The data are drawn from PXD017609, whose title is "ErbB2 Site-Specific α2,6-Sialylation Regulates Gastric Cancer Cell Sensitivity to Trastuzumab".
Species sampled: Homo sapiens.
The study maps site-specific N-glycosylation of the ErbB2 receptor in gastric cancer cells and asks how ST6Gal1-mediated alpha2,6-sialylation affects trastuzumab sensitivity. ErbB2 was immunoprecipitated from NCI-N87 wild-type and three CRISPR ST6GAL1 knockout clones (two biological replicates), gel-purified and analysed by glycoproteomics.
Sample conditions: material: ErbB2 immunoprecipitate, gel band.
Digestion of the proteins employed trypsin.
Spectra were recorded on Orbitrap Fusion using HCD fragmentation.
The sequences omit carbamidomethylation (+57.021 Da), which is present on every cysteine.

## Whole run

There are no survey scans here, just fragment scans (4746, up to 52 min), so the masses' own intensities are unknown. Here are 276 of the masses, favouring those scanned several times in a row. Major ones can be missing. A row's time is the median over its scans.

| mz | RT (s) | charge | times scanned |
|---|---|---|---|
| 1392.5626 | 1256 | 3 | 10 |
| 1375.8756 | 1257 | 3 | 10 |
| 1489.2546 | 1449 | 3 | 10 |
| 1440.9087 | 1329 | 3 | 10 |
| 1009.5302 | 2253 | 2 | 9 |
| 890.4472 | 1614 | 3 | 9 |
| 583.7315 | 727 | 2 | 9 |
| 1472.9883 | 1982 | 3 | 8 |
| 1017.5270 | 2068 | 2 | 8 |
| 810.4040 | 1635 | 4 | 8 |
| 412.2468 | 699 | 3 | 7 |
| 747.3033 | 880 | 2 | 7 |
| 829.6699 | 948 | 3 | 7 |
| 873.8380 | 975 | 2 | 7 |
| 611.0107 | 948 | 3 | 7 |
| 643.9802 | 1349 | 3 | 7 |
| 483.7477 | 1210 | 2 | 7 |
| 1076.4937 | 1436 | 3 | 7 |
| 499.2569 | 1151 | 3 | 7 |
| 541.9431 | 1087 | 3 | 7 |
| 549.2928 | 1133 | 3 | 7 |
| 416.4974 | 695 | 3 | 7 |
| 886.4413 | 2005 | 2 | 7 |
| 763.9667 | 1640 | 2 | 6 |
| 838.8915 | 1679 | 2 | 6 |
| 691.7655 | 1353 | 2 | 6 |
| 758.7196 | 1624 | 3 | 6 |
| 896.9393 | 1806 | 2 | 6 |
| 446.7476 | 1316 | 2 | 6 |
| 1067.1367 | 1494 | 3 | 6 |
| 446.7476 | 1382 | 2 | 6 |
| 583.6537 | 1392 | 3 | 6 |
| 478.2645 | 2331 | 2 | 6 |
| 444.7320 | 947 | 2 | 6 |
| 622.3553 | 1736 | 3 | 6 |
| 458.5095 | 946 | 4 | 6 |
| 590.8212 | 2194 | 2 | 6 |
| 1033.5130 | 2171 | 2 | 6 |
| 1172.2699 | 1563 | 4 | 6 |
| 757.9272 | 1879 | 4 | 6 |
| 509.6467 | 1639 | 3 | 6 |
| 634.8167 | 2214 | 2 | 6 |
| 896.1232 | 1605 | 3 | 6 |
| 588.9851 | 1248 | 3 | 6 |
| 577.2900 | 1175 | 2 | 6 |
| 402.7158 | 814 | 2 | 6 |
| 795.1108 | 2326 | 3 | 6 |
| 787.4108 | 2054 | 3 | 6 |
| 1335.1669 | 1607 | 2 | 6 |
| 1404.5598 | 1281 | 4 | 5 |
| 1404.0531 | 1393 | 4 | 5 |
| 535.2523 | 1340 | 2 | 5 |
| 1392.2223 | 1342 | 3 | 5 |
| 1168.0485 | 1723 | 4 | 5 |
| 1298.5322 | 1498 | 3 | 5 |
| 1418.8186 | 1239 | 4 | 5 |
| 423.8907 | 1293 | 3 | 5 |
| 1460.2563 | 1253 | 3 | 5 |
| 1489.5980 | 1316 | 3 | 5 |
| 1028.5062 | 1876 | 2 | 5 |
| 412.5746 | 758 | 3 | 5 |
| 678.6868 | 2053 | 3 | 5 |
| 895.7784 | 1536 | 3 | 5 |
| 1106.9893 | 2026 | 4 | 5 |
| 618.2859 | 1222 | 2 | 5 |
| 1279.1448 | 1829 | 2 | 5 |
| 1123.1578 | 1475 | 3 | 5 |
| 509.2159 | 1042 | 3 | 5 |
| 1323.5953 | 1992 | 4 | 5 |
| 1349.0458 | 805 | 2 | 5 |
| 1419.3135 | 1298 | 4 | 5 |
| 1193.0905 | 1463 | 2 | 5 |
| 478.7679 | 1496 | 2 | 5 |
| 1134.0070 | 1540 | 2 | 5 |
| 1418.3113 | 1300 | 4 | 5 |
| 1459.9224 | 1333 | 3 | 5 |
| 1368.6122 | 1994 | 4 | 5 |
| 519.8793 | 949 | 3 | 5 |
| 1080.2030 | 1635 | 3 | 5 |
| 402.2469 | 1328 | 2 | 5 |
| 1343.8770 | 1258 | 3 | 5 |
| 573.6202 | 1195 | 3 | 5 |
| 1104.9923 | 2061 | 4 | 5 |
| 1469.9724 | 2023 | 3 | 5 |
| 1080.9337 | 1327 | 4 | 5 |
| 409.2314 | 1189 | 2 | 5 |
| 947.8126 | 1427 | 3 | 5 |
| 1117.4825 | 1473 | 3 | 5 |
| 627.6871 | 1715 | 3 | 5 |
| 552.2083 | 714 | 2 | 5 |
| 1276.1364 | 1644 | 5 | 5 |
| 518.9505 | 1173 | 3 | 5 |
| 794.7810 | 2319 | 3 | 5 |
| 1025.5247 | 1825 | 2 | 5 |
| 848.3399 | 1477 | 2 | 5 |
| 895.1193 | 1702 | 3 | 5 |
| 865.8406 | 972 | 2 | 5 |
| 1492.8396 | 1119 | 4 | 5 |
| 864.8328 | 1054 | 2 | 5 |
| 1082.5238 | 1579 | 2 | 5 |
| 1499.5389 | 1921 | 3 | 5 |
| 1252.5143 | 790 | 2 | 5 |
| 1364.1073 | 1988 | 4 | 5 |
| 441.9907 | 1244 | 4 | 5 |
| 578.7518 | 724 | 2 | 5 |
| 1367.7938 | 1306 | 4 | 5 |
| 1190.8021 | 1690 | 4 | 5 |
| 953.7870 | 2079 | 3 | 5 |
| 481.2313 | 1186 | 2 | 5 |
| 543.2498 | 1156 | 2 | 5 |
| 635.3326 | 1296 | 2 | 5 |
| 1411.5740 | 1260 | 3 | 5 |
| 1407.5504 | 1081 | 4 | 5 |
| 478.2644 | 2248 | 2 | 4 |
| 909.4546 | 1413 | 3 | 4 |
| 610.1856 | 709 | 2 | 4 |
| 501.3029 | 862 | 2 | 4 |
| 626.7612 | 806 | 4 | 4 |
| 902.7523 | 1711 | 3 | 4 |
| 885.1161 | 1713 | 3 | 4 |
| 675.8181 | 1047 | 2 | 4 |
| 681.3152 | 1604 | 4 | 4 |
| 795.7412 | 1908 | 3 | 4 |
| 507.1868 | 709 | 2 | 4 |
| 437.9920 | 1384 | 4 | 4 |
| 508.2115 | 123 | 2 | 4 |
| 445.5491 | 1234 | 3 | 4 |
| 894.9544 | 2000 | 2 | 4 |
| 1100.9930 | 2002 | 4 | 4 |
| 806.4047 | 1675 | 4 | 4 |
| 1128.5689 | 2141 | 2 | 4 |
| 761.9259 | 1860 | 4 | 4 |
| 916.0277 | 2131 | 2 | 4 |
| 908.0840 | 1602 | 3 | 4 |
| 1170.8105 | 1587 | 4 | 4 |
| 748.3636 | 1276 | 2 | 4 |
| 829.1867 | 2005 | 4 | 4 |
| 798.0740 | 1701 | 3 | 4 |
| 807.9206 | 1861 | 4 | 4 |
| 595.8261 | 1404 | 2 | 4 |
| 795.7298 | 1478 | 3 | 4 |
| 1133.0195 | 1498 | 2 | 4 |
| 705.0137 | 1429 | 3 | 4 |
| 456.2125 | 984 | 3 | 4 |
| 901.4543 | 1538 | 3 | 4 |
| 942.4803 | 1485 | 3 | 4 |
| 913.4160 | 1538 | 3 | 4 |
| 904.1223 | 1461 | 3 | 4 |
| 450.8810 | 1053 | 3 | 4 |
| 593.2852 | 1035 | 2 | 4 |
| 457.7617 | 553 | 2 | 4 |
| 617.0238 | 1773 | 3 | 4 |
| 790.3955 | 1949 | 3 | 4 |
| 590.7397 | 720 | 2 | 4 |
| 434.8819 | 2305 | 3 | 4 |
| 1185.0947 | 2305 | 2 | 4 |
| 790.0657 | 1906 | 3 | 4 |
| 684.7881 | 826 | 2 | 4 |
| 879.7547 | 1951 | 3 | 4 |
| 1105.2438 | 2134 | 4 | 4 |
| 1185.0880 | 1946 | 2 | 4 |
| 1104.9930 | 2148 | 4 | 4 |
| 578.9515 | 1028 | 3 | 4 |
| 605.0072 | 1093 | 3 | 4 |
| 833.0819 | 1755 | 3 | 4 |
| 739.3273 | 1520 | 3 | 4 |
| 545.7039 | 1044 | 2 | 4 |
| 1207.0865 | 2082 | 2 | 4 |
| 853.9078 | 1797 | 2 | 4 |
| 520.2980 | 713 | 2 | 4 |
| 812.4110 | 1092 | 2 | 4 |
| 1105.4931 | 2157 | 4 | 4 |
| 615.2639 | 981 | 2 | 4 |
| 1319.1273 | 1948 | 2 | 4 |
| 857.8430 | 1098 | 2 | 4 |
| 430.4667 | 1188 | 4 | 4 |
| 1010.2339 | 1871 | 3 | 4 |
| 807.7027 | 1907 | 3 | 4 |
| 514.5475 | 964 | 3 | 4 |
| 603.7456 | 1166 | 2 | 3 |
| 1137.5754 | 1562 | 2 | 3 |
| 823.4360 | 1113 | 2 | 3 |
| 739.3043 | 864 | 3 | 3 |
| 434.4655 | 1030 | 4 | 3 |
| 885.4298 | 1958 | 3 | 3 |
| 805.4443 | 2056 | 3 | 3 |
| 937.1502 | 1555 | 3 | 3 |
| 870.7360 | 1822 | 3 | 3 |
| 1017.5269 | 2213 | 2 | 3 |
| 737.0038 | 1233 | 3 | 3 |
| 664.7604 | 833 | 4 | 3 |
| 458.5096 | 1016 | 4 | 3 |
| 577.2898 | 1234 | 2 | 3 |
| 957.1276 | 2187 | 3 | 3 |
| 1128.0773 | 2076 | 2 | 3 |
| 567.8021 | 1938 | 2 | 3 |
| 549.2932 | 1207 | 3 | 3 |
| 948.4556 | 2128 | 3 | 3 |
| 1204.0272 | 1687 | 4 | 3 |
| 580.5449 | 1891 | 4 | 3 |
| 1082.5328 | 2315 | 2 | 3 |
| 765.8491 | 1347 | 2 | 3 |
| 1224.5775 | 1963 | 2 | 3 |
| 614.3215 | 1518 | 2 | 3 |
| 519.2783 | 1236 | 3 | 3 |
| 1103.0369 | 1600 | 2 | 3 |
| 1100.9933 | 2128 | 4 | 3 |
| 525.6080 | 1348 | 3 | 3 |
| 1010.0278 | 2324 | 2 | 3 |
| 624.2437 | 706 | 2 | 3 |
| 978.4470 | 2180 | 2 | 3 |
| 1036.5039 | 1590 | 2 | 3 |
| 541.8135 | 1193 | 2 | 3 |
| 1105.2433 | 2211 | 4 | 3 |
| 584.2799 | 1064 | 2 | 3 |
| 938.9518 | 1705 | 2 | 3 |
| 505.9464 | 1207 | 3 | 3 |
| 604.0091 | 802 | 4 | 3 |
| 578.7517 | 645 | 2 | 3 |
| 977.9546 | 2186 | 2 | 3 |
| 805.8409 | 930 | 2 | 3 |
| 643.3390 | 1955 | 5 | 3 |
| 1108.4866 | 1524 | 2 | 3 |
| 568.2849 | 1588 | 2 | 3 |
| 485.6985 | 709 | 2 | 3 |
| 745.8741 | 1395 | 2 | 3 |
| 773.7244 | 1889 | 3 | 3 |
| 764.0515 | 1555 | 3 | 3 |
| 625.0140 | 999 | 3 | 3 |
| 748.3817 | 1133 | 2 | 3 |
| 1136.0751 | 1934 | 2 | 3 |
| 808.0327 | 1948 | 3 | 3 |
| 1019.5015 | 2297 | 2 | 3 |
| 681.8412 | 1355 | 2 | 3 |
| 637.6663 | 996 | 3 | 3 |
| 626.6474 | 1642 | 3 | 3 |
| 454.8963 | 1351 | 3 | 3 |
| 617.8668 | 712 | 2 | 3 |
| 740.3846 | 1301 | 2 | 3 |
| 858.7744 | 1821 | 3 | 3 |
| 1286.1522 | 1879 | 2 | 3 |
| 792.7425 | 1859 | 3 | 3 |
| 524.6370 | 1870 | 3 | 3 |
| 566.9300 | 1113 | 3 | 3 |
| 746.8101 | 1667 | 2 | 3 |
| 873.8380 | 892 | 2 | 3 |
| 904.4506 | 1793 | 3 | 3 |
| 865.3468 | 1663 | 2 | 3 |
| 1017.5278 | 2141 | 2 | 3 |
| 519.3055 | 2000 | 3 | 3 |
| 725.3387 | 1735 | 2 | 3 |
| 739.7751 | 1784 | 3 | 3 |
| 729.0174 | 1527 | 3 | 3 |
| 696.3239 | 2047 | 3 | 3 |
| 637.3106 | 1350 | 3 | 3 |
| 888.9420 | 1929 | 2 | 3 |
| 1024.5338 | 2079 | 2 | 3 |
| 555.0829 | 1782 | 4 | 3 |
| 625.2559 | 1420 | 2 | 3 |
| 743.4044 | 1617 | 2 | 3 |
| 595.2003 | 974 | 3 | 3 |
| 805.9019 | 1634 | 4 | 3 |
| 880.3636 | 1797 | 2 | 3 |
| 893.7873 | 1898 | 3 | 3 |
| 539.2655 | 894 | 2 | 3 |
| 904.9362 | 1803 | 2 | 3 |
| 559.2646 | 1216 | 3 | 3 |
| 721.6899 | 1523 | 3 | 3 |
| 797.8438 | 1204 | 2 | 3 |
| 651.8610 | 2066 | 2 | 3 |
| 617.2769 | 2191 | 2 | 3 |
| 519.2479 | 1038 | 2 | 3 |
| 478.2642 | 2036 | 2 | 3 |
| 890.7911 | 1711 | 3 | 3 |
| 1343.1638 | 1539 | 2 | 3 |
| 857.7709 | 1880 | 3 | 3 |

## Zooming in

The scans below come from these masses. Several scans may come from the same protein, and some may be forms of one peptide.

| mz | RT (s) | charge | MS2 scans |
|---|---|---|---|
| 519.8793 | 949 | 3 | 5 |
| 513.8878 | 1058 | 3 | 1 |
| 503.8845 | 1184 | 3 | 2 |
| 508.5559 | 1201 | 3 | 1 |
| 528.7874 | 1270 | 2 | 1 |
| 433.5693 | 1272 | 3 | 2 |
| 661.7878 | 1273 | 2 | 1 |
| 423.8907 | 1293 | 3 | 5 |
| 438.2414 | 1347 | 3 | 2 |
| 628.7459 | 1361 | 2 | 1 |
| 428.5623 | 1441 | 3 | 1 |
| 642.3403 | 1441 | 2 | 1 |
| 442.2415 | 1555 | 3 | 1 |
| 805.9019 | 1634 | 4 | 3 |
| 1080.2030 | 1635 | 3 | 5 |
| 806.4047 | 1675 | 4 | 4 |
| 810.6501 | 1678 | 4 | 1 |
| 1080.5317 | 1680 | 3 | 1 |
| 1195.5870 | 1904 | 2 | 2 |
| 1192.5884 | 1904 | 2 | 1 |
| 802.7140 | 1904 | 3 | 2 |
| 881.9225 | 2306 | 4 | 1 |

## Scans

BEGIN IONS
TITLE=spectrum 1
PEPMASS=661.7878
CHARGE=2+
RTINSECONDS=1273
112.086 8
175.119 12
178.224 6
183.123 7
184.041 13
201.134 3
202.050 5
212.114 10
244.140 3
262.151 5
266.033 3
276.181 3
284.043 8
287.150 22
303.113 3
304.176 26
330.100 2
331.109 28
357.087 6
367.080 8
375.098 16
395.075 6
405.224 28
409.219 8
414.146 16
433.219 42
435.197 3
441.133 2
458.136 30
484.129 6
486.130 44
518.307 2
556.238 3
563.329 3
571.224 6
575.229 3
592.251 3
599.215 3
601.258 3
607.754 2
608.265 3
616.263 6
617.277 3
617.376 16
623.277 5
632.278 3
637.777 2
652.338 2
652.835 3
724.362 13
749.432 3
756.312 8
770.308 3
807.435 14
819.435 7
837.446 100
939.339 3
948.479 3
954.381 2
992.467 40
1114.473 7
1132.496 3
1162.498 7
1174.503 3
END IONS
Peak assignments: imm. R-NH3 = 112.086, y1 = 175.119, y2-H2O = 244.140, y2 = 262.151, a2 = 276.181, b2-NH3 = 287.150, b2 = 304.176, y3 = 409.219, a3 = 458.136, b3 = 486.130, a4 = 571.224, b4 = 599.215, y5-NH3 = 608.265, y6 = 724.362, y7-H2O = 819.435, y7 = 837.446
Candidates:
- FRELVSEFSR + an iron(III) ion in place of three protons (+52.911 Da) (site open)	0.90
Source protein: Receptor tyrosine-protein kinase erbB-2 (ERBB2, P04626)

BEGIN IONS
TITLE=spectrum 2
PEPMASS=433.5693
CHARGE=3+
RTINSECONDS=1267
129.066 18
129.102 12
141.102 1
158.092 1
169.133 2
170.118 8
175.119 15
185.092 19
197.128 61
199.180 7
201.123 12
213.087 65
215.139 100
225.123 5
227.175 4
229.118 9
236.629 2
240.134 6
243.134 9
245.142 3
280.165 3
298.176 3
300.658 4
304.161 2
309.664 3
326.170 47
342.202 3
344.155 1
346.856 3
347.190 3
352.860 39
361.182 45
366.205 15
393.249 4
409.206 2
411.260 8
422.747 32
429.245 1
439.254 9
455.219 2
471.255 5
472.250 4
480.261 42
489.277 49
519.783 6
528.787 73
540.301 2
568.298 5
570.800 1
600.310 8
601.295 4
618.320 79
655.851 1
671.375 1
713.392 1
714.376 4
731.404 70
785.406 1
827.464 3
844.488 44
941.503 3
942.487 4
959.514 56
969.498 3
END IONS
Peak assignments: y1-NH3 = 158.092, y1 = 175.119, internal-PD-CO = 185.092, internal-LL-CO = 199.180, internal-DL-CO = 201.123, internal-PD = 213.087, a2 = 215.139, b2-H2O = 225.123, internal-LL = 227.175, internal-DL = 229.118, y4-NH3++ = 236.629, b2 = 243.134, y4++ = 245.142, y5-H2O++ = 300.658, y2 = 304.161, y5++ = 309.664, internal-IPD = 326.170, internal-DLL = 342.202, y3-NH3 = 344.155, y9+++ = 352.860, y3 = 361.182, y6++ = 366.205, y7++ = 422.747, internal-IPDL = 439.254, y8-H2O++ = 471.255, y4-NH3 = 472.250, y8++ = 480.261, y4 = 489.277, y9-H2O++ = 519.783, y9++ = 528.787, a5 = 540.301, b5 = 568.298, y5-H2O = 600.310, y5-NH3 = 601.295, y5 = 618.320, y6-H2O = 713.392, y6-NH3 = 714.376, y6 = 731.404, y7-NH3 = 827.464, y7 = 844.488, y8-H2O = 941.503, y8-NH3 = 942.487, y8 = 959.514
Candidates:
- EIPDLLEKGER	0.99
Source protein: Receptor tyrosine-protein kinase erbB-2 (ERBB2, P04626) (or a close relative)

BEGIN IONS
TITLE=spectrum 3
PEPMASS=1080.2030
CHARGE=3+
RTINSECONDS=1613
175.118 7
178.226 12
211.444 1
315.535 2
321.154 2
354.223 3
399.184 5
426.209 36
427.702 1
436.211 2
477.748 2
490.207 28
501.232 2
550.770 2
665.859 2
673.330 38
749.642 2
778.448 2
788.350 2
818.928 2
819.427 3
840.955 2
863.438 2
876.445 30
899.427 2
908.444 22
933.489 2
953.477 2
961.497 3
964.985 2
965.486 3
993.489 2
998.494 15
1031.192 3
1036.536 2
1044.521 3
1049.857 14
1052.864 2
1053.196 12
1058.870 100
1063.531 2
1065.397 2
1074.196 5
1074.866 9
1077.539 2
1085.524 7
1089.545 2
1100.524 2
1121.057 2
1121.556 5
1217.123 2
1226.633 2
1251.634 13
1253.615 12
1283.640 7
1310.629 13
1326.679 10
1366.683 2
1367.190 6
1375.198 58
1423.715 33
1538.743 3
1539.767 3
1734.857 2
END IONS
Peak assignments: y1 = 175.118, y2-NH3 = 321.154, b4-CH4SO = 426.209, b7-NH3++ = 427.702, b7++ = 436.211, b4 = 490.207, b8-NH3++ = 501.232, b9-NH3++ = 550.770, y5 = 673.330, y6 = 788.350, b15-H2O++ = 899.427, b15++ = 908.444, b16++ = 964.985, b16++ iso1 = 965.486, b17++ = 993.489, y8 = 998.494, y27+++ = 1031.192, p-CH4SO+++ = 1058.870, p-H2O+++ = 1074.196, b19++ = 1077.539, y9 = 1085.524, b9-NH3 = 1100.524, b20++ = 1121.057, b20++ iso1 = 1121.556, b22-H2O++ = 1217.123, y11 = 1253.615, b23++ = 1283.640, y12 = 1310.629, y23++ = 1326.679, y24-NH3++ = 1366.683, y24-NH3++ iso1 = 1367.190, y24++ = 1375.198, y13 = 1423.715, y14 = 1538.743
Candidates:
- M[+15.9949]ARDPQRFVVIQNEDLGPASPLDSTFYR	0.90
Source protein: Receptor tyrosine-protein kinase erbB-2 (ERBB2, P04626)

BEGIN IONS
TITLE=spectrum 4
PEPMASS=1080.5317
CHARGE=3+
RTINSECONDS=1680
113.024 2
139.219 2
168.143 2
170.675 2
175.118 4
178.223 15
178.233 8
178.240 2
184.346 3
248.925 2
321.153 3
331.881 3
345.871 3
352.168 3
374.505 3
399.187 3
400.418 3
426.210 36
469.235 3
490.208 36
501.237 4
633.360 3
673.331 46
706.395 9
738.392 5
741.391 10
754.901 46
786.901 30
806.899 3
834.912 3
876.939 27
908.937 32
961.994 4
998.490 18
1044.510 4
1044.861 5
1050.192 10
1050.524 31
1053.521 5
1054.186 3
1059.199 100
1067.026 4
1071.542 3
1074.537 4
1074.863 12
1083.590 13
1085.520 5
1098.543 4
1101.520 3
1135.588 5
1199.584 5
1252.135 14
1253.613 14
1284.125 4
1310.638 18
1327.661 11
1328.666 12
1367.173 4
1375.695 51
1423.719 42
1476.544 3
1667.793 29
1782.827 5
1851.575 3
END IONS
Compared with scan 3, the neutral mass is about 0.99 Da heavier. Shared peaks include scan 3's b4, y1, y5, y8, y9, y11, y12 and y13. Moved by the same mass, divided by the ion's charge: scan 3's b15++ to 908.937, b23++ to 1284.125, y24++ to 1375.695.
Peak assignments: y1 = 175.118, y2-NH3 = 321.153, b4-CH4SO = 426.210, b4 = 490.208, b8-NH3++ = 501.237, y5 = 673.331, b13++ = 786.901, b15++ = 908.937, y8 = 998.490, p-CH4SO+++ = 1059.199, p-H2O+++ = 1074.537, p-NH3+++ = 1074.863, y9 = 1085.520, b10-NH3 = 1199.584, y11 = 1253.613, b23++ = 1284.125, y12 = 1310.638, b24++ = 1327.661, y24-NH3++ = 1367.173, y24++ = 1375.695, y13 = 1423.719, y15 = 1667.793, y16 = 1782.827
Candidates:
- M[+15.9949]ARDPQRFVVIQN[+0.9840]EDLGPASPLDSTFYR	0.85
- another sequence or form	0.15
Source protein: Receptor tyrosine-protein kinase erbB-2 (ERBB2, P04626)

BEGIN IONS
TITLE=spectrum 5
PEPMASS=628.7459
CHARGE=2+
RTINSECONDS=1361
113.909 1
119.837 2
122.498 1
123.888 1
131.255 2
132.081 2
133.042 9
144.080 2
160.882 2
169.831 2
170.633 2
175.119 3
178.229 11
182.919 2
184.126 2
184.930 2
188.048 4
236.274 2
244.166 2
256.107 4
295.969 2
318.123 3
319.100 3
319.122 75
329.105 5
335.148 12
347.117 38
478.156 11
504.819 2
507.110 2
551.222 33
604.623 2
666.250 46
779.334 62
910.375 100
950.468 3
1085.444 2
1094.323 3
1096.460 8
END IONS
Peak assignments: a1 = 133.042, y1 = 175.119, y2-NH3 = 318.123, a2 = 319.122, b2-H2O = 329.105, y2 = 335.148, b2 = 347.117, b3 = 478.156, y4 = 551.222, y5 = 666.250, y6 = 779.334, y7 = 910.375, y8 = 1096.460
Candidates:
- CWMIDSECR	0.99
Source protein: Receptor tyrosine-protein kinase erbB-2 (ERBB2, P04626)

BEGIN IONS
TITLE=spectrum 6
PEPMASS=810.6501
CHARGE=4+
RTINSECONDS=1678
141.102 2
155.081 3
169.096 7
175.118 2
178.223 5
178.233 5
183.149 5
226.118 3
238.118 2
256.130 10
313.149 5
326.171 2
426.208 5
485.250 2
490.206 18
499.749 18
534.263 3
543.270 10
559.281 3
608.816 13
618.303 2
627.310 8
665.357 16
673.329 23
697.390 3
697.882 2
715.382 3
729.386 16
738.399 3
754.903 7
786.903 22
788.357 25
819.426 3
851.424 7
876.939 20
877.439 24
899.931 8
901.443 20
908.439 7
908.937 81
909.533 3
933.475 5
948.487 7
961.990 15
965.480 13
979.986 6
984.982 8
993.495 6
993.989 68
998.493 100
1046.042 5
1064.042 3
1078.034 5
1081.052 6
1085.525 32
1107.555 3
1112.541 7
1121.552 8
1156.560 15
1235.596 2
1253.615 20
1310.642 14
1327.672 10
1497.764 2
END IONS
The same neutral mass as scan 4, at another charge and at about the same time. Recurring here: scan 4's b13++, b15++, y1, y5, y8, y9, y11 and y12.
Peak assignments: internal-PA-CO = 141.102, b2-CH4SO = 155.081, internal-PA = 169.096, y1 = 175.118, internal-PQ = 226.118, internal-PAS-H2O = 238.118, internal-PAS = 256.130, internal-GPAS = 313.149, internal-PLD = 326.171, b4-CH4SO = 426.208, y3 = 485.250, b4 = 490.206, y8++ = 499.749, y9-H2O++ = 534.263, y9++ = 543.270, b9++ = 559.281, b10++ = 608.816, y11-H2O++ = 618.303, y11++ = 627.310, b11++ = 665.357, y5 = 673.329, b12++ = 729.386, b13++ = 786.903, y6 = 788.357, b14++ = 851.424, b15-H2O++ = 899.931, y7 = 901.443, b15++ = 908.937, b16++ = 965.480, b17-H2O++ = 984.982, b17++ = 993.989, y8 = 998.493, b19++ = 1078.034, y9 = 1085.525, b20-H2O++ = 1112.541, b20++ = 1121.552, y10 = 1156.560, y11-H2O = 1235.596, y11 = 1253.615, y12 = 1310.642
Candidates:
- M[+15.9949]ARDPQRFVVIQN[+0.9840]EDLGPASPLDSTFYR	0.95
Source protein: Receptor tyrosine-protein kinase erbB-2 (ERBB2, P04626)

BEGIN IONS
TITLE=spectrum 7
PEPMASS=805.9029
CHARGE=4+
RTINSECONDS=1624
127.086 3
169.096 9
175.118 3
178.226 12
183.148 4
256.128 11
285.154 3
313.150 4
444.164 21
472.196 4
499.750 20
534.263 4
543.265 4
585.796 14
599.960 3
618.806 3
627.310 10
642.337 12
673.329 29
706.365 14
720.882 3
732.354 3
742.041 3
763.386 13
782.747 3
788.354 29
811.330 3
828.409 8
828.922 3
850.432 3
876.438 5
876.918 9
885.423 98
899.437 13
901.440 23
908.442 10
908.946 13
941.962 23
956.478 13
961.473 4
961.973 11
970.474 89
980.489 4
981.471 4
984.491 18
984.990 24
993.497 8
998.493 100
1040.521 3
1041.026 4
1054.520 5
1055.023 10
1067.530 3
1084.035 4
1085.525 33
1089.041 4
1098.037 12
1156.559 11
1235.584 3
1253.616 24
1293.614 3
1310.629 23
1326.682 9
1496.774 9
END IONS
Peak assignments: internal-PA = 169.096, y1 = 175.118, internal-PAS = 256.128, internal-GPAS = 313.150, b4 = 472.196, y8++ = 499.750, y9-H2O++ = 534.263, y9++ = 543.265, b15+++ = 599.960, y11++ = 627.310, y5 = 673.329, y6 = 788.354, b15++ = 899.437, y7 = 901.440, y8-H2O = 980.489, y8-NH3 = 981.471, b17++ = 984.491, b17++ iso1 = 984.990, y8 = 998.493, y9 = 1085.525, y10 = 1156.559, y11 = 1253.616, y12-NH3 = 1293.614, y12 = 1310.629, y23++ = 1326.682
Candidates:
- M[+15.9949]ARD[-18.0106]PQRFVVIQNEDLGPASPLDSTFYR	0.35
- another sequence or form	0.65
Source protein: Receptor tyrosine-protein kinase erbB-2 (ERBB2, P04626), if the peptide is right

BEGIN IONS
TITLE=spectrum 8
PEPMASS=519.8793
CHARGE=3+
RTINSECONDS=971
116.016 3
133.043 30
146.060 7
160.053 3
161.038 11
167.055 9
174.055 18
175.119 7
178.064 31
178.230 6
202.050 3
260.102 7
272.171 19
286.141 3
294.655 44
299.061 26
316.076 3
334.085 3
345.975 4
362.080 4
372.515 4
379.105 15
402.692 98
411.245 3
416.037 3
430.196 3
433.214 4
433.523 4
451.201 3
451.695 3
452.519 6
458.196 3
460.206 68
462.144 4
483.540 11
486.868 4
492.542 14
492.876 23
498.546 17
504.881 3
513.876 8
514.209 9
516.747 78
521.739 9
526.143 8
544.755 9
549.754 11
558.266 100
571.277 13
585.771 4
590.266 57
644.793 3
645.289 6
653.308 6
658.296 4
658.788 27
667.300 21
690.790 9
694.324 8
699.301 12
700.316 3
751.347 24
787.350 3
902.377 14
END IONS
Peak assignments: a1 = 133.043, y1 = 175.119, y2 = 272.171, y4-NH3++ = 286.141, y4++ = 294.655, b2 = 379.105, y6++ = 402.692, y3-NH3 = 411.245, y7-H2O++ = 451.201, y7-NH3++ = 451.695, y7++ = 460.206, b3-CH4SO = 462.144, p-CH4SO+++ = 498.546, p-H2O+++ = 513.876, p-H2O+++ iso1 = 514.209, y8++ = 516.747, b3 = 526.143, y9-CH4SO++ = 558.266, y4-NH3 = 571.277, y9++ = 590.266, y10-CH4SO++ = 667.300, y10-NH3++ = 690.790, y10++ = 699.301, y5-NH3 = 700.316, y6-NH3 = 787.350, y7-NH3 = 902.377
Candidates:
- CW[+31.9898]M[+15.9949]IDSECRPR	0.90
Source protein: Receptor tyrosine-protein kinase erbB-2 (ERBB2, P04626)

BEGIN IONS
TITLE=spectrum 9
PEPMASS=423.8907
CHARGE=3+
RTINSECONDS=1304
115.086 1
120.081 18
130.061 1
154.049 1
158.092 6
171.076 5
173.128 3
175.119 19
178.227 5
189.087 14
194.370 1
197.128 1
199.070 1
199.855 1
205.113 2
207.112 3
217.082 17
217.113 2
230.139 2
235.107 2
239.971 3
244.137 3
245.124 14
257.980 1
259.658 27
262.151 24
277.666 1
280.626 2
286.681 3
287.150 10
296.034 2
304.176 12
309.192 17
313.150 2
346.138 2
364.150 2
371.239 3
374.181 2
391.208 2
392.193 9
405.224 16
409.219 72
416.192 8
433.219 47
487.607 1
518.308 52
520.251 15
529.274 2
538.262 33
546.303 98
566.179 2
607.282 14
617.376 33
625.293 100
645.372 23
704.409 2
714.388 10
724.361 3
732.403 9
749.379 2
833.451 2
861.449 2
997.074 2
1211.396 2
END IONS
Against scan 1, the neutral mass is about 52.91 Da lighter. Recurring here: that scan's b2, y1, y2, y3 and y6. Moved by the same mass: scan 1's b3 to 433.219, b4 to 546.303.
Peak assignments: imm. F = 120.081, y1-NH3 = 158.092, y1 = 175.119, internal-SE-CO = 189.087, internal-SE-H2O = 199.070, y3++ = 205.113, internal-FS-CO = 207.112, internal-SE = 217.082, b3++ = 217.113, internal-FS = 235.107, y2-H2O = 244.137, y2-NH3 = 245.124, y2 = 262.151, b2-NH3 = 287.150, b2 = 304.176, y5++ = 313.150, internal-SEF-H2O = 346.138, internal-SEF = 364.150, y3-H2O = 391.208, y3-NH3 = 392.193, a3 = 405.224, y3 = 409.219, b3-NH3 = 416.192, b3 = 433.219, a4 = 518.308, y4-H2O = 520.251, b4-NH3 = 529.274, y4 = 538.262, b4 = 546.303, y5-H2O = 607.282, a5 = 617.376, y5 = 625.293, b5 = 645.372, a6 = 704.409, b6-H2O = 714.388, y6 = 724.361, b6 = 732.403, a7 = 833.451, b7 = 861.449
Candidates:
- FRELVSEFSR	0.99
Source protein: Receptor tyrosine-protein kinase erbB-2 (ERBB2, P04626)

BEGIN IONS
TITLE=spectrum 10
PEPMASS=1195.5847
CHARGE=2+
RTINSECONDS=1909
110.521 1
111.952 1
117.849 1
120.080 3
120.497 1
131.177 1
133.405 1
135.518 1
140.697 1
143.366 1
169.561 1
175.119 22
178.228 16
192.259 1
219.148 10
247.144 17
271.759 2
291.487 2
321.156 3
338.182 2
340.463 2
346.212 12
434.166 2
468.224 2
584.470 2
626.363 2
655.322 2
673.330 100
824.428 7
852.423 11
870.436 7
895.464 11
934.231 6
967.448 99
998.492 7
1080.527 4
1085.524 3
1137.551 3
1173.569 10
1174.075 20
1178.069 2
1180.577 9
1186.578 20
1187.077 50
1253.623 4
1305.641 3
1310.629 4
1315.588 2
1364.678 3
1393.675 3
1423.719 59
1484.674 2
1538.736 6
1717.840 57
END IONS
Against scan 3, the neutral mass is about 848.43 Da lighter. Recurring here: that scan's y1, y5, y8, y9, y11, y12, y13 and y14.
Peak assignments: imm. F = 120.080, y1 = 175.119, a2 = 219.148, b2 = 247.144, y2-NH3 = 321.156, y2 = 338.182, b3 = 346.212, y3-NH3 = 468.224, y5-H2O = 655.322, y5 = 673.330, a7 = 824.428, b7 = 852.423, b8 = 967.448, y8 = 998.492, b9 = 1080.527, y9 = 1085.524, b10 = 1137.551, p-H2O++ = 1186.578, p-NH3++ = 1187.077, y11 = 1253.623, b12 = 1305.641, y12 = 1310.629, y13 = 1423.719, y14 = 1538.736, b16 = 1717.840
Candidates:
- FVVIQNEDLGPASPLDSTFYR and a sodium ion in place of a proton (+21.982 Da), position not fixed by the fragments	0.90
Source protein: Receptor tyrosine-protein kinase erbB-2 (ERBB2, P04626)

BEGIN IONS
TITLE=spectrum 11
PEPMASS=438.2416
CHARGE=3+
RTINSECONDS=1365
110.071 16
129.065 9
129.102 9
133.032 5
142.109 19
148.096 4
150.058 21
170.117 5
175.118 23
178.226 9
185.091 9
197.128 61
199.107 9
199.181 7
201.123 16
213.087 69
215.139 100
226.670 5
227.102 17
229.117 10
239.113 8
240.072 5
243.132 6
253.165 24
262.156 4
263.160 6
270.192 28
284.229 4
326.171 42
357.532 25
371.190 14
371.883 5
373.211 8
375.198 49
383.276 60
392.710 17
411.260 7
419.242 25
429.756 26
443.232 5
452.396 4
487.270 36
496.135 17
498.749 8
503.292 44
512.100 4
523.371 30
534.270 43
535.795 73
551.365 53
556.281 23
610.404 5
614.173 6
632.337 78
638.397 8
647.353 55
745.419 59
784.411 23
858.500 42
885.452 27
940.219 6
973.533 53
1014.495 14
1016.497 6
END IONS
Against scan 2, this peptide measures about 14.02 Da heavier. The peaks in common include scan 2's b2 and y1. Shifted by that mass, divided by the ion's charge: that scan's y3 to 375.198, y4 to 503.292, y5 to 632.337, y6 to 745.419, y6++ to 373.211.
Peak assignments: y1 = 175.118, a2 = 215.139, b2 = 243.132, internal-IPD = 326.171, y9+++ = 357.532, y6++ = 373.211, y3 = 375.198, y7++ = 429.756, y8++ = 487.270, y4 = 503.292, y9++ = 535.795, y5 = 632.337, y6 = 745.419, y7 = 858.500, y8 = 973.533
Candidates:
- EIPDLLEKGE[+14.0157]R	0.85
- another sequence or form	0.15
Source protein: Receptor tyrosine-protein kinase erbB-2 (ERBB2, P04626) (or a close relative)

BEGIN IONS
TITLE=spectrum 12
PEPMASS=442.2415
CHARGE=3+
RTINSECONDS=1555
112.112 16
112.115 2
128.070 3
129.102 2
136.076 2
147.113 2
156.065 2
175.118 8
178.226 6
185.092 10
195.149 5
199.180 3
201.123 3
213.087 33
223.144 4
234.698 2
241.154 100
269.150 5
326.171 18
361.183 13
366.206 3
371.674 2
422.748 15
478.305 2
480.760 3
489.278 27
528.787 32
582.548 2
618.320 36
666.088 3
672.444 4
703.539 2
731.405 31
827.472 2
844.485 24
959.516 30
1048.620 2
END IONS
Against scan 2, the neutral mass is about 26.02 Da heavier. The peaks in common include that scan's y3, y4, y5, y6, y7, y7++, y8 and y9++. Moved by the same mass: scan 2's b2 to 269.150.
Peak assignments: a1 = 128.070, b1 = 156.065, y1 = 175.118, internal-PD-CO = 185.092, internal-PD = 213.087, a2 = 241.154, b2 = 269.150, internal-IPD = 326.171, y3 = 361.183, b3 = 366.206, y7++ = 422.748, y4 = 489.278, y9++ = 528.787, y5 = 618.320, y6 = 731.405, y7 = 844.485, y8 = 959.516
Candidates:
- [+26.0157]-EIPDLLEKGER	0.85
- another sequence or form	0.15
Source protein: Receptor tyrosine-protein kinase erbB-2 (ERBB2, P04626) (or a close relative)

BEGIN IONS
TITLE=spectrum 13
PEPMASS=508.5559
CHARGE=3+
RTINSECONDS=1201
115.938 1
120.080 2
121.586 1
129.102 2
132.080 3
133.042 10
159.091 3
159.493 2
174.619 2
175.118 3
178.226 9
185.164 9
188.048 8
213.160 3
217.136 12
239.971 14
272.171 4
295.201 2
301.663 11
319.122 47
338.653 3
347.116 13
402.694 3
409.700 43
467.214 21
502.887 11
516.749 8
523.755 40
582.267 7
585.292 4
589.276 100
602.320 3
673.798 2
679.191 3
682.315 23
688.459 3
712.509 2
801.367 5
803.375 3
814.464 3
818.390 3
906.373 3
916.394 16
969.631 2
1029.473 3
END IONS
Relative to scan 5, this peptide measures about 267.17 Da heavier. Recurring here: scan 5's b2 and y1. Moved by the same mass: that scan's y2 to 602.320 (y4 here), y4 to 818.390 (y6 here).
Peak assignments: a1 = 133.042, imm. W = 159.091, y1 = 175.118, y2 = 272.171, y4++ = 301.663, a2 = 319.122, b2 = 347.116, y6++ = 409.700, y7++ = 467.214, y8++ = 523.755, y4-NH3 = 585.292, y9++ = 589.276, y4 = 602.320, y10-NH3++ = 673.798, y10++ = 682.315, y6-NH3 = 801.367, y6 = 818.390, y7-NH3 = 916.394, y8-NH3 = 1029.473
Candidates:
- CWMIDSECR[+14.0157]PR	0.90
Source protein: Receptor tyrosine-protein kinase erbB-2 (ERBB2, P04626)

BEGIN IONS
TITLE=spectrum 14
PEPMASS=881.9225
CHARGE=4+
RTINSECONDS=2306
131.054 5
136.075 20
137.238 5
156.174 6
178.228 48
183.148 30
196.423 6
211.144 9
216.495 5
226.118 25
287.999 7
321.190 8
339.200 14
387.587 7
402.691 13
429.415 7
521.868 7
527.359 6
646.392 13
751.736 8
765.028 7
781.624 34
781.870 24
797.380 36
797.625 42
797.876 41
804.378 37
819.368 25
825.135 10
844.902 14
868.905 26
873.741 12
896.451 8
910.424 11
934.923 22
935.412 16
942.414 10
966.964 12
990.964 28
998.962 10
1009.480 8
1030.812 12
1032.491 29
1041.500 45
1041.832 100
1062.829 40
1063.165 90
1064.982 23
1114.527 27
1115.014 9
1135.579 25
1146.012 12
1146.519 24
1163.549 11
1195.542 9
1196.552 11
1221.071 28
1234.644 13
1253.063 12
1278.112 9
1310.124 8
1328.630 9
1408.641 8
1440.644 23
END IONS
Peak assignments: imm. Y = 136.075, a2 = 183.148, b2 = 211.144, b3-H2O = 321.190, b3 = 339.200, y6++ = 402.691, b6 = 646.392, y6 = 804.378, y12++ = 819.368, y13++ = 868.905, y14-CH4SO++ = 910.424, y14++ = 942.414, y15-CH4SO++ = 966.964, y15++ = 998.962, y8 = 1032.491, y25+++ = 1062.829, y25+++ iso1 = 1063.165, b10 = 1135.579, y17++ = 1146.012, y17++ iso1 = 1146.519, y18-CH4SO++ = 1163.549, y18++ = 1195.542, y19-CH4SO++ = 1221.071, b11 = 1234.644, y19++ = 1253.063
Candidates:
- LPQPPICTIDVYMIM[+15.9949]VKCWMIDSECRPR	0.70
- LPQPPICTIDVYM[+15.9949]IMVKCWMIDSECRPR	0.20
Source protein: Receptor tyrosine-protein kinase erbB-2 (ERBB2, P04626)

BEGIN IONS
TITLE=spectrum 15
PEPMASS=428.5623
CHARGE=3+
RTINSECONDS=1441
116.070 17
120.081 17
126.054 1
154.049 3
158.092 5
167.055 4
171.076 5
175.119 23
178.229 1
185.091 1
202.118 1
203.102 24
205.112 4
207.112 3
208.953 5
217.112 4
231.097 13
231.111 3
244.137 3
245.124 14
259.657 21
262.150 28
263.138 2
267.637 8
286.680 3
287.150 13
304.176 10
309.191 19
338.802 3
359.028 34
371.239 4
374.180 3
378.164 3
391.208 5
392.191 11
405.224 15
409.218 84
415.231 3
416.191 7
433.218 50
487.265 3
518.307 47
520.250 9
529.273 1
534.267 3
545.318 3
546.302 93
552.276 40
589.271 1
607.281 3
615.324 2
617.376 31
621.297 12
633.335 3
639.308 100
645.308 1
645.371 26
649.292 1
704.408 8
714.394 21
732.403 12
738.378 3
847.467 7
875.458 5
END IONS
Against scan 9, the neutral mass is about 14.01 Da heavier. The peaks in common include that scan's b3++, b4, b5, b6, y1, y2, y3 and y3++. Moved by the same mass: that scan's b7 to 875.458, y4 to 552.276, y5 to 639.308, y6 to 738.378.
Peak assignments: imm. F = 120.081, y1-NH3 = 158.092, y1 = 175.119, internal-SE[+14.0157]-CO = 203.102, y3++ = 205.112, b3++ = 217.112, internal-SE[+14.0157] = 231.097, y2-H2O = 244.137, y2-NH3 = 245.124, y2 = 262.150, y4-H2O++ = 267.637, b2-NH3 = 287.150, b2 = 304.176, internal-SE[+14.0157]F = 378.164, y3-H2O = 391.208, y3-NH3 = 392.191, a3 = 405.224, y3 = 409.218, b3-NH3 = 416.191, b3 = 433.218, a4 = 518.307, b4-NH3 = 529.273, y4-H2O = 534.267, b4 = 546.302, y4 = 552.276, a5 = 617.376, y5-H2O = 621.297, y5 = 639.308, b5 = 645.371, a6 = 704.408, b6-H2O = 714.394, b6 = 732.403, y6 = 738.378, a7 = 847.467, b7 = 875.458
Candidates:
- FRELVSE[+14.0157]FSR	0.90
Source protein: Receptor tyrosine-protein kinase erbB-2 (ERBB2, P04626)

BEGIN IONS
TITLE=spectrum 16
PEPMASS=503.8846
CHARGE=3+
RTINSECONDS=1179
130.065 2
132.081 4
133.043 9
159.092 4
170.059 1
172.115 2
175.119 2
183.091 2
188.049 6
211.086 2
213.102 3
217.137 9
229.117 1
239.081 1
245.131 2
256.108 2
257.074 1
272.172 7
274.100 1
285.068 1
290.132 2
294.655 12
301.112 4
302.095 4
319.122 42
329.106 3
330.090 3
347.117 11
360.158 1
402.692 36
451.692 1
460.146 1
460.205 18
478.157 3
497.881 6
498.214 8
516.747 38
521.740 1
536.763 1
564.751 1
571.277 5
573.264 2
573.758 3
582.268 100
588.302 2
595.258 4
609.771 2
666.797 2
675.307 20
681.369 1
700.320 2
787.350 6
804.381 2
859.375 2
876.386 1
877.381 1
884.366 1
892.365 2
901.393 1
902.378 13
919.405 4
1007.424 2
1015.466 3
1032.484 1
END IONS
Relative to scan 13, this peptide measures about 14.01 Da lighter. Shared peaks include that scan's b2, y1 and y2. Shifted by that mass, divided by the ion's charge: that scan's y4 to 588.302, y4++ to 294.655, y6 to 804.381, y6++ to 402.692, y7++ to 460.205.
Peak assignments: a1 = 133.043, imm. W = 159.092, y1 = 175.119, internal-MI-CO = 217.137, internal-ID = 229.117, internal-MI = 245.131, y2 = 272.172, y4++ = 294.655, a2 = 319.122, b2-H2O = 329.106, b2 = 347.117, internal-MID = 360.158, y6++ = 402.692, y7-NH3++ = 451.692, b3-H2O = 460.146, y7++ = 460.205, b3 = 478.157, p-H2O+++ = 497.881, p-H2O+++ iso1 = 498.214, y8++ = 516.747, y4-NH3 = 571.277, y9-H2O++ = 573.264, y9-NH3++ = 573.758, y9++ = 582.268, y4 = 588.302, y10-NH3++ = 666.797, y10++ = 675.307, y5-NH3 = 700.320, y6-NH3 = 787.350, y6 = 804.381, y7-H2O = 901.393, y7-NH3 = 902.378, y7 = 919.405, y8-NH3 = 1015.466, y8 = 1032.484
Candidates:
- CWMIDSECRPR	0.99
Source protein: Receptor tyrosine-protein kinase erbB-2 (ERBB2, P04626)

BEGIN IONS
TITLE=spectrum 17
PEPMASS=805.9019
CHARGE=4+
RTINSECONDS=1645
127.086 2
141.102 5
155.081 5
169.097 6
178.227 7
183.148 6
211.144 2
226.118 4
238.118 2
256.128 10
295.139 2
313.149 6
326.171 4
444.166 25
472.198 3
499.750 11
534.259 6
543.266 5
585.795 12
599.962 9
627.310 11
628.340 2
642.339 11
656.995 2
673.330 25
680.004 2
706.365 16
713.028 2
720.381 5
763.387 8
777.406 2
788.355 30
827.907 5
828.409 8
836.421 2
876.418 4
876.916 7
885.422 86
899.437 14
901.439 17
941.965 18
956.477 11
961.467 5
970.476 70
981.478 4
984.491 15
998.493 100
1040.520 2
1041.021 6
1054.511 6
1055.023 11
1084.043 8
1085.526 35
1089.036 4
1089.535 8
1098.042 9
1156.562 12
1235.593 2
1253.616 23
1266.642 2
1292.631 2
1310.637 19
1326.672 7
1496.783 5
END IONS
Peak assignments: internal-PA-CO = 141.102, b2-CH4SO = 155.081, internal-PA = 169.097, internal-PL-CO = 183.148, internal-PL = 211.144, internal-PQ = 226.118, internal-PAS-H2O = 238.118, internal-PAS = 256.128, internal-GPAS = 313.149, internal-PLD = 326.171, b4 = 472.198, y8++ = 499.750, y9-H2O++ = 534.259, y9++ = 543.266, b15+++ = 599.962, y11++ = 627.310, y5 = 673.330, b12++ = 720.381, b13++ = 777.406, y6 = 788.355, b15++ = 899.437, y7 = 901.439, b17++ = 984.491, y8 = 998.493, y9 = 1085.526, y10 = 1156.562, y11-H2O = 1235.593, y11 = 1253.616, y12-H2O = 1292.631, y12 = 1310.637, y23++ = 1326.672
Candidates:
- M[+15.9949]ARD[-18.0106]PQRFVVIQNEDLGPASPLDSTFYR	0.35
- another sequence or form	0.65
Source protein: Receptor tyrosine-protein kinase erbB-2 (ERBB2, P04626), if the peptide is right

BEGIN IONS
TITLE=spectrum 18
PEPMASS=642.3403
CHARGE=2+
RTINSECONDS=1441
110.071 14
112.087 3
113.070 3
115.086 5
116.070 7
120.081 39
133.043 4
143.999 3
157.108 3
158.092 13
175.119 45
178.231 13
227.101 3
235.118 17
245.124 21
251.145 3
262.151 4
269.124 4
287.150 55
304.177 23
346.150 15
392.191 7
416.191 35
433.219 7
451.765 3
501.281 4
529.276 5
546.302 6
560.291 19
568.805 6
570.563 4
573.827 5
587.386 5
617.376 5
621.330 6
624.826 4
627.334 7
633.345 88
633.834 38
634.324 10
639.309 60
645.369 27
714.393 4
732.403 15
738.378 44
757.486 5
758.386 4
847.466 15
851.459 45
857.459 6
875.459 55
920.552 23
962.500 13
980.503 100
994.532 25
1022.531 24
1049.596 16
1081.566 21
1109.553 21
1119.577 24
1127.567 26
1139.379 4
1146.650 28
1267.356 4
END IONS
Same neutral mass as scan 15, in a different charge state and at about the same time. Recurring here: scan 15's b4, b5, b6, b7, y1, y2, y5 and y6.
Peak assignments: imm. R-NH3 = 112.087, imm. F = 120.081, y1-H2O = 157.108, y1-NH3 = 158.092, y1 = 175.119, y2-NH3 = 245.124, y2 = 262.151, b2-NH3 = 287.150, b2 = 304.177, y3-NH3 = 392.191, b3-NH3 = 416.191, b3 = 433.219, b4-NH3 = 529.276, b4 = 546.302, y9-NH3++ = 560.291, y9++ = 568.805, a5 = 617.376, y5 = 639.309, b5 = 645.369, b6-H2O = 714.393, b6 = 732.403, y6 = 738.378, a7 = 847.466, y7 = 851.459, b7 = 875.459, y8-H2O = 962.500, y8 = 980.503, a8 = 994.532, b8 = 1022.531, a9 = 1081.566, b9 = 1109.553, y9-NH3 = 1119.577
Candidates:
- FRELVSE[+14.0157]FSR	0.90
Source protein: Receptor tyrosine-protein kinase erbB-2 (ERBB2, P04626)

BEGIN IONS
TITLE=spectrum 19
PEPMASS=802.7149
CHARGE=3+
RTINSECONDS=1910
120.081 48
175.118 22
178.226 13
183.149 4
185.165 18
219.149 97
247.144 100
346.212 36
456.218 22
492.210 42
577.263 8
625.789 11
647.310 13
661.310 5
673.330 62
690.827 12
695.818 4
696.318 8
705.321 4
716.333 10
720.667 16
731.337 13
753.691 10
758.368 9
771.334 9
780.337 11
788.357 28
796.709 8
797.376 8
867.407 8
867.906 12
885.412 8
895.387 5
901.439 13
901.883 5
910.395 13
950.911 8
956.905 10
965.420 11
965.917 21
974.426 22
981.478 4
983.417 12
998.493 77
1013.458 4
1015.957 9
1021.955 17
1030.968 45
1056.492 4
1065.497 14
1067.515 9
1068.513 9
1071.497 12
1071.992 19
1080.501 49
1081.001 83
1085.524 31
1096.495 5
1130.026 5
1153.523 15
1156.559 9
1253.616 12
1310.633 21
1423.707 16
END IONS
Compared with scan 10, the neutral mass is about 15.97 Da heavier. Recurring here: scan 10's b3, y1, y5, y8, y9, y11, y12 and y13. Moved by the same mass: that scan's b8 to 983.417, b9 to 1096.495, b10 to 1153.523.
Peak assignments: imm. F = 120.081, y1 = 175.118, a2 = 219.149, b2 = 247.144, b3 = 346.212, y12-NH3++ = 647.310, y5 = 673.330, y19+++ = 720.667, y20+++ = 753.691, y6-NH3 = 771.334, y14-NH3++ = 780.337, y6 = 788.357, p-H2O+++ = 796.709, y7 = 901.439, y16-NH3++ = 901.883, y16++ = 910.395, y17-NH3++ = 965.917, y17++ = 974.426, y8-NH3 = 981.478, b8 = 983.417, y8 = 998.493, y18-H2O++ = 1021.955, y18++ = 1030.968, y9-H2O = 1067.515, y9-H2O iso1 = 1068.513, y19-H2O++ = 1071.497, y19-NH3++ = 1071.992, y19++ = 1080.501, y19++ iso1 = 1081.001, y9 = 1085.524, b9 = 1096.495, y20++ = 1130.026, b10 = 1153.523, y10 = 1156.559, y11 = 1253.616, y12 = 1310.633, y13 = 1423.707
Candidates:
- FVVIQNEDLGPASPLDSTFYR with a calcium ion in place of two protons (+37.947 Da) (unlocalised)	0.90
Source protein: Receptor tyrosine-protein kinase erbB-2 (ERBB2, P04626)

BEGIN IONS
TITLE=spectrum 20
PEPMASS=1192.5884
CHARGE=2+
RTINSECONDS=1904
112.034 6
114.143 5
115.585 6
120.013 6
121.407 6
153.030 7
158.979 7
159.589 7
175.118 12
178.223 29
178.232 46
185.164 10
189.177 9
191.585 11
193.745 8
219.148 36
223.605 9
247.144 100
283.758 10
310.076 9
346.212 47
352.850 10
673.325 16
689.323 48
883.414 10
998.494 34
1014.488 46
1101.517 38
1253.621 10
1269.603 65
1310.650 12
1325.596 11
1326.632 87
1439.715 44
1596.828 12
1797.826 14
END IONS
Against scan 10, this peptide measures about 5.99 Da lighter. Recurring here: scan 10's b2, b3, y1 and y5.
Peak assignments: y1 = 175.118, a2 = 219.148, b2 = 247.144, b3 = 346.212, y5 = 673.325, y8 = 1014.488, y9 = 1101.517, y11 = 1269.603, y12 = 1326.632, y13 = 1439.715, b15 = 1596.828, y16 = 1797.826
Candidates:
- FVVIQNEDLGPASP[+15.9949]LDSTFYR	0.60
- another sequence or form	0.40
Source protein: Receptor tyrosine-protein kinase erbB-2 (ERBB2, P04626), if the peptide is right

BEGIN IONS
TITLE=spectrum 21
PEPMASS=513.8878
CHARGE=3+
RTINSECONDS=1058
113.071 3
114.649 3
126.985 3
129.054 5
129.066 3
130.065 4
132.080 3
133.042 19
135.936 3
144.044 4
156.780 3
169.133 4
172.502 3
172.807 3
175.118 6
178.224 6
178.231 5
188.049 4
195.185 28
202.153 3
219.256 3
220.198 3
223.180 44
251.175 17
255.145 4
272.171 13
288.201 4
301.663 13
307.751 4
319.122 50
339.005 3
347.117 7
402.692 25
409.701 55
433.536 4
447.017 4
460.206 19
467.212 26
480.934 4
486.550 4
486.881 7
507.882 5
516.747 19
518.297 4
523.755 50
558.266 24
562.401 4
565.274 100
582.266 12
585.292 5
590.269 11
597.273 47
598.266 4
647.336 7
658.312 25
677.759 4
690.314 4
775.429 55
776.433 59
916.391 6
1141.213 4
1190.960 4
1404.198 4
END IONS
Relative to scan 13, this peptide measures about 16.00 Da heavier. The peaks in common include that scan's b2, y1, y2, y4++, y6++, y7++ and y8++. Moved by the same mass, divided by the ion's charge: that scan's y9++ to 597.273, y10++ to 690.314.
Peak assignments: a1 = 133.042, y1 = 175.118, y2-NH3 = 255.145, y2 = 272.171, y4++ = 301.663, a2 = 319.122, b2 = 347.117, y6++ = 409.701, y7++ = 467.212, p-H2O+++ = 507.882, y8++ = 523.755, y9-CH4SO++ = 565.274, y4-NH3 = 585.292, y9++ = 597.273, y10-CH4SO++ = 658.312, y10++ = 690.314, y7-NH3 = 916.391
Candidates:
- CWM[+15.9949]IDSECR[+14.0157]PR	0.85
- another sequence or form	0.15
Source protein: Receptor tyrosine-protein kinase erbB-2 (ERBB2, P04626)

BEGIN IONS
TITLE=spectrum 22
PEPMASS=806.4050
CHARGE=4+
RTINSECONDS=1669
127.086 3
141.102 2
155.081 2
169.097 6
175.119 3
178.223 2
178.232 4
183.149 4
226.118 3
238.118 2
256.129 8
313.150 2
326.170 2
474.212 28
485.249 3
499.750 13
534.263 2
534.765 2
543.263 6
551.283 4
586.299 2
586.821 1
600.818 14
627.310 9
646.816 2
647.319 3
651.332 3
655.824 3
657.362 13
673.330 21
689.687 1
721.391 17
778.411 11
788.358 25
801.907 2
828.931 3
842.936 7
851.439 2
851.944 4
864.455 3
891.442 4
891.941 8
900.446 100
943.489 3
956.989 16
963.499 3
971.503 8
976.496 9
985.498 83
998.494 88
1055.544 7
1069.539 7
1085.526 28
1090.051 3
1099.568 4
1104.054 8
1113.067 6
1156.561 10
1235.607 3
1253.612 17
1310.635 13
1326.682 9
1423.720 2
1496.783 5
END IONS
Relative to scan 3, this peptide measures about 16.00 Da lighter. Shared peaks include scan 3's y5, y6, y8, y9, y11, y12, y13 and y23++. Shifted by that mass, divided by the ion's charge: scan 3's b4 to 474.212, b15++ to 900.446, b16++ to 956.989, b17++ to 985.498, b19++ to 1069.539.
Peak assignments: internal-GP-CO = 127.086, internal-PA-CO = 141.102, internal-GP = 155.081, internal-PA = 169.097, y1 = 175.119, internal-PQ = 226.118, internal-PAS-H2O = 238.118, internal-PAS = 256.129, internal-GPAS = 313.150, internal-PLD = 326.170, b4 = 474.212, y3 = 485.249, y8++ = 499.750, y9-H2O++ = 534.263, y9-H2O++ iso1 = 534.765, y9++ = 543.263, b9++ = 551.283, y4 = 586.299, b10++ = 600.818, y11++ = 627.310, y12-H2O++ = 646.816, y12++ = 655.824, b11++ = 657.362, y5 = 673.330, b18+++ = 689.687, b12++ = 721.391, b13++ = 778.411, y6 = 788.358, p-H2O++++ = 801.907, b14++ = 842.936, b15-H2O++ = 891.442, b15-NH3++ = 891.941, b15++ = 900.446, b16++ = 956.989, b17-H2O++ = 976.496, b17++ = 985.498, y8 = 998.494, b19++ = 1069.539, y9 = 1085.526, b20-H2O++ = 1104.054, b20++ = 1113.067, y10 = 1156.561, y11-H2O = 1235.607, y11 = 1253.612, y12 = 1310.635, y23++ = 1326.682, y13 = 1423.720
Candidates:
- MARDPQRFVVIQNEDLGPASPLDSTFYR	0.99
Source protein: Receptor tyrosine-protein kinase erbB-2 (ERBB2, P04626)

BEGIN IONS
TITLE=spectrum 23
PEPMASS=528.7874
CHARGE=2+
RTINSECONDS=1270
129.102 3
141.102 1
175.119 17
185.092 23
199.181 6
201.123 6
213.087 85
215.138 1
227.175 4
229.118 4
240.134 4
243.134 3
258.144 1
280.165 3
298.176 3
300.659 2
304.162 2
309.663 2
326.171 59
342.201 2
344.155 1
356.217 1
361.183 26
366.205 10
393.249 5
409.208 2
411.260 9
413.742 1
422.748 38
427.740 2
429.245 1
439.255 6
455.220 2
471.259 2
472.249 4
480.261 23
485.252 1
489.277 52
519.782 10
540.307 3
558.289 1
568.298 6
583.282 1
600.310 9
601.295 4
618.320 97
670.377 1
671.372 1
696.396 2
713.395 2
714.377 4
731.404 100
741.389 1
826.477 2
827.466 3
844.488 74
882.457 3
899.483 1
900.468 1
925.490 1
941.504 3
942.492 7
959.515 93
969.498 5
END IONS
Against scan 2, this peptide measures about 242.13 Da lighter. The peaks in common include that scan's y5, y5++, y6, y6++, y7, y7++, y8 and y8++. Shifted by that mass: scan 2's b5 to 326.171 (b3 here).
Peak assignments: y1 = 175.119, a2 = 185.092, internal-LL-CO = 199.181, internal-DL-CO = 201.123, b2 = 213.087, internal-LE-CO = 215.138, internal-LL = 227.175, internal-DL = 229.118, internal-EK-H2O = 240.134, internal-LE = 243.134, internal-EK = 258.144, a3 = 298.176, y5-H2O++ = 300.659, y2 = 304.162, y5++ = 309.663, b3 = 326.171, internal-DLL = 342.201, y3-NH3 = 344.155, internal-LLE = 356.217, y3 = 361.183, y6++ = 366.205, a4 = 411.260, y7-H2O++ = 413.742, y7++ = 422.748, b4 = 439.255, y4-NH3 = 472.249, y8++ = 480.261, y4 = 489.277, p-H2O++ = 519.782, b5 = 568.298, y5-H2O = 600.310, y5-NH3 = 601.295, y5 = 618.320, b6 = 696.396, y6-H2O = 713.395, y6-NH3 = 714.377, y6 = 731.404, y7-H2O = 826.477, y7-NH3 = 827.466, y7 = 844.488, b8 = 882.457, y8-H2O = 941.504, y8-NH3 = 942.492, y8 = 959.515
Candidates:
- PDLLEKGER	0.99
Source protein: Receptor tyrosine-protein kinase erbB-2 (ERBB2, P04626) (or a close relative)

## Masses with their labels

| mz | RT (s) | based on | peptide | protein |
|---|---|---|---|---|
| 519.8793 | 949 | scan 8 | CW[+31.9898]M[+15.9949]IDSECRPR | ERBB2 |
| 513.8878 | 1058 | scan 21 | CWM[+15.9949]IDSECR[+14.0157]PR | ERBB2 |
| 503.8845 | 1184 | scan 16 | CWMIDSECRPR | ERBB2 |
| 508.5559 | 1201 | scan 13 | CWMIDSECR[+14.0157]PR | ERBB2 |
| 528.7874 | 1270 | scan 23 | PDLLEKGER | ERBB2 (or a close relative) |
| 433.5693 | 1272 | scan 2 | EIPDLLEKGER | ERBB2 (or a close relative) |
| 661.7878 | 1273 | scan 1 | FRELVSEFSR + an iron(III) ion in place of three protons (+52.911 Da) (site open) | ERBB2 |
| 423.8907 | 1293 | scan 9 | FRELVSEFSR | ERBB2 |
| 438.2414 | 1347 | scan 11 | EIPDLLEKGE[+14.0157]R | ERBB2 (or a close relative) |
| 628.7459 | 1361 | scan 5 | CWMIDSECR | ERBB2 |
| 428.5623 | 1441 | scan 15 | FRELVSE[+14.0157]FSR | ERBB2 |
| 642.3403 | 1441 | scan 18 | FRELVSE[+14.0157]FSR | ERBB2 |
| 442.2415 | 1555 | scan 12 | [+26.0157]-EIPDLLEKGER | ERBB2 (or a close relative) |
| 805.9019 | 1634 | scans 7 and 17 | M[+15.9949]ARD[-18.0106]PQRFVVIQNEDLGPASPLDSTFYR (only a guess) | ERBB2, if the peptide is right |
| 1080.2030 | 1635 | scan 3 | M[+15.9949]ARDPQRFVVIQNEDLGPASPLDSTFYR | ERBB2 |
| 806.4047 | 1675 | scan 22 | MARDPQRFVVIQNEDLGPASPLDSTFYR | ERBB2 |
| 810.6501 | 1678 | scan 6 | M[+15.9949]ARDPQRFVVIQN[+0.9840]EDLGPASPLDSTFYR | ERBB2 |
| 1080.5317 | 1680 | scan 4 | M[+15.9949]ARDPQRFVVIQN[+0.9840]EDLGPASPLDSTFYR | ERBB2 |
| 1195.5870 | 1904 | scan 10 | FVVIQNEDLGPASPLDSTFYR with a sodium ion in place of a proton (+21.982 Da) (unlocalised) | ERBB2 |
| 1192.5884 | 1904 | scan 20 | FVVIQNEDLGPASP[+15.9949]LDSTFYR (uncertain) | ERBB2, if the peptide is right |
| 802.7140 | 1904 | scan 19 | FVVIQNEDLGPASPLDSTFYR and a calcium ion in place of two protons (+37.947 Da), position not fixed by the fragments | ERBB2 |
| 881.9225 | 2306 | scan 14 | LPQPPICTIDVYMIM[+15.9949]VKCWMIDSECRPR (site uncertain) | ERBB2 |

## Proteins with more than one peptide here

- Scans 1, 2, 3, 4, 5, 6, 8, 9, 10, 11, 12, 13, 14, 15, 16, 18, 19, 21, 22 and 23: 8 peptides of Receptor tyrosine-protein kinase erbB-2 (ERBB2, P04626). These scans cover residues 930-1006 of its 1255 residues. 2 of the peptides could also come from a close relative. Scans 7, 17 and 20 may belong here too.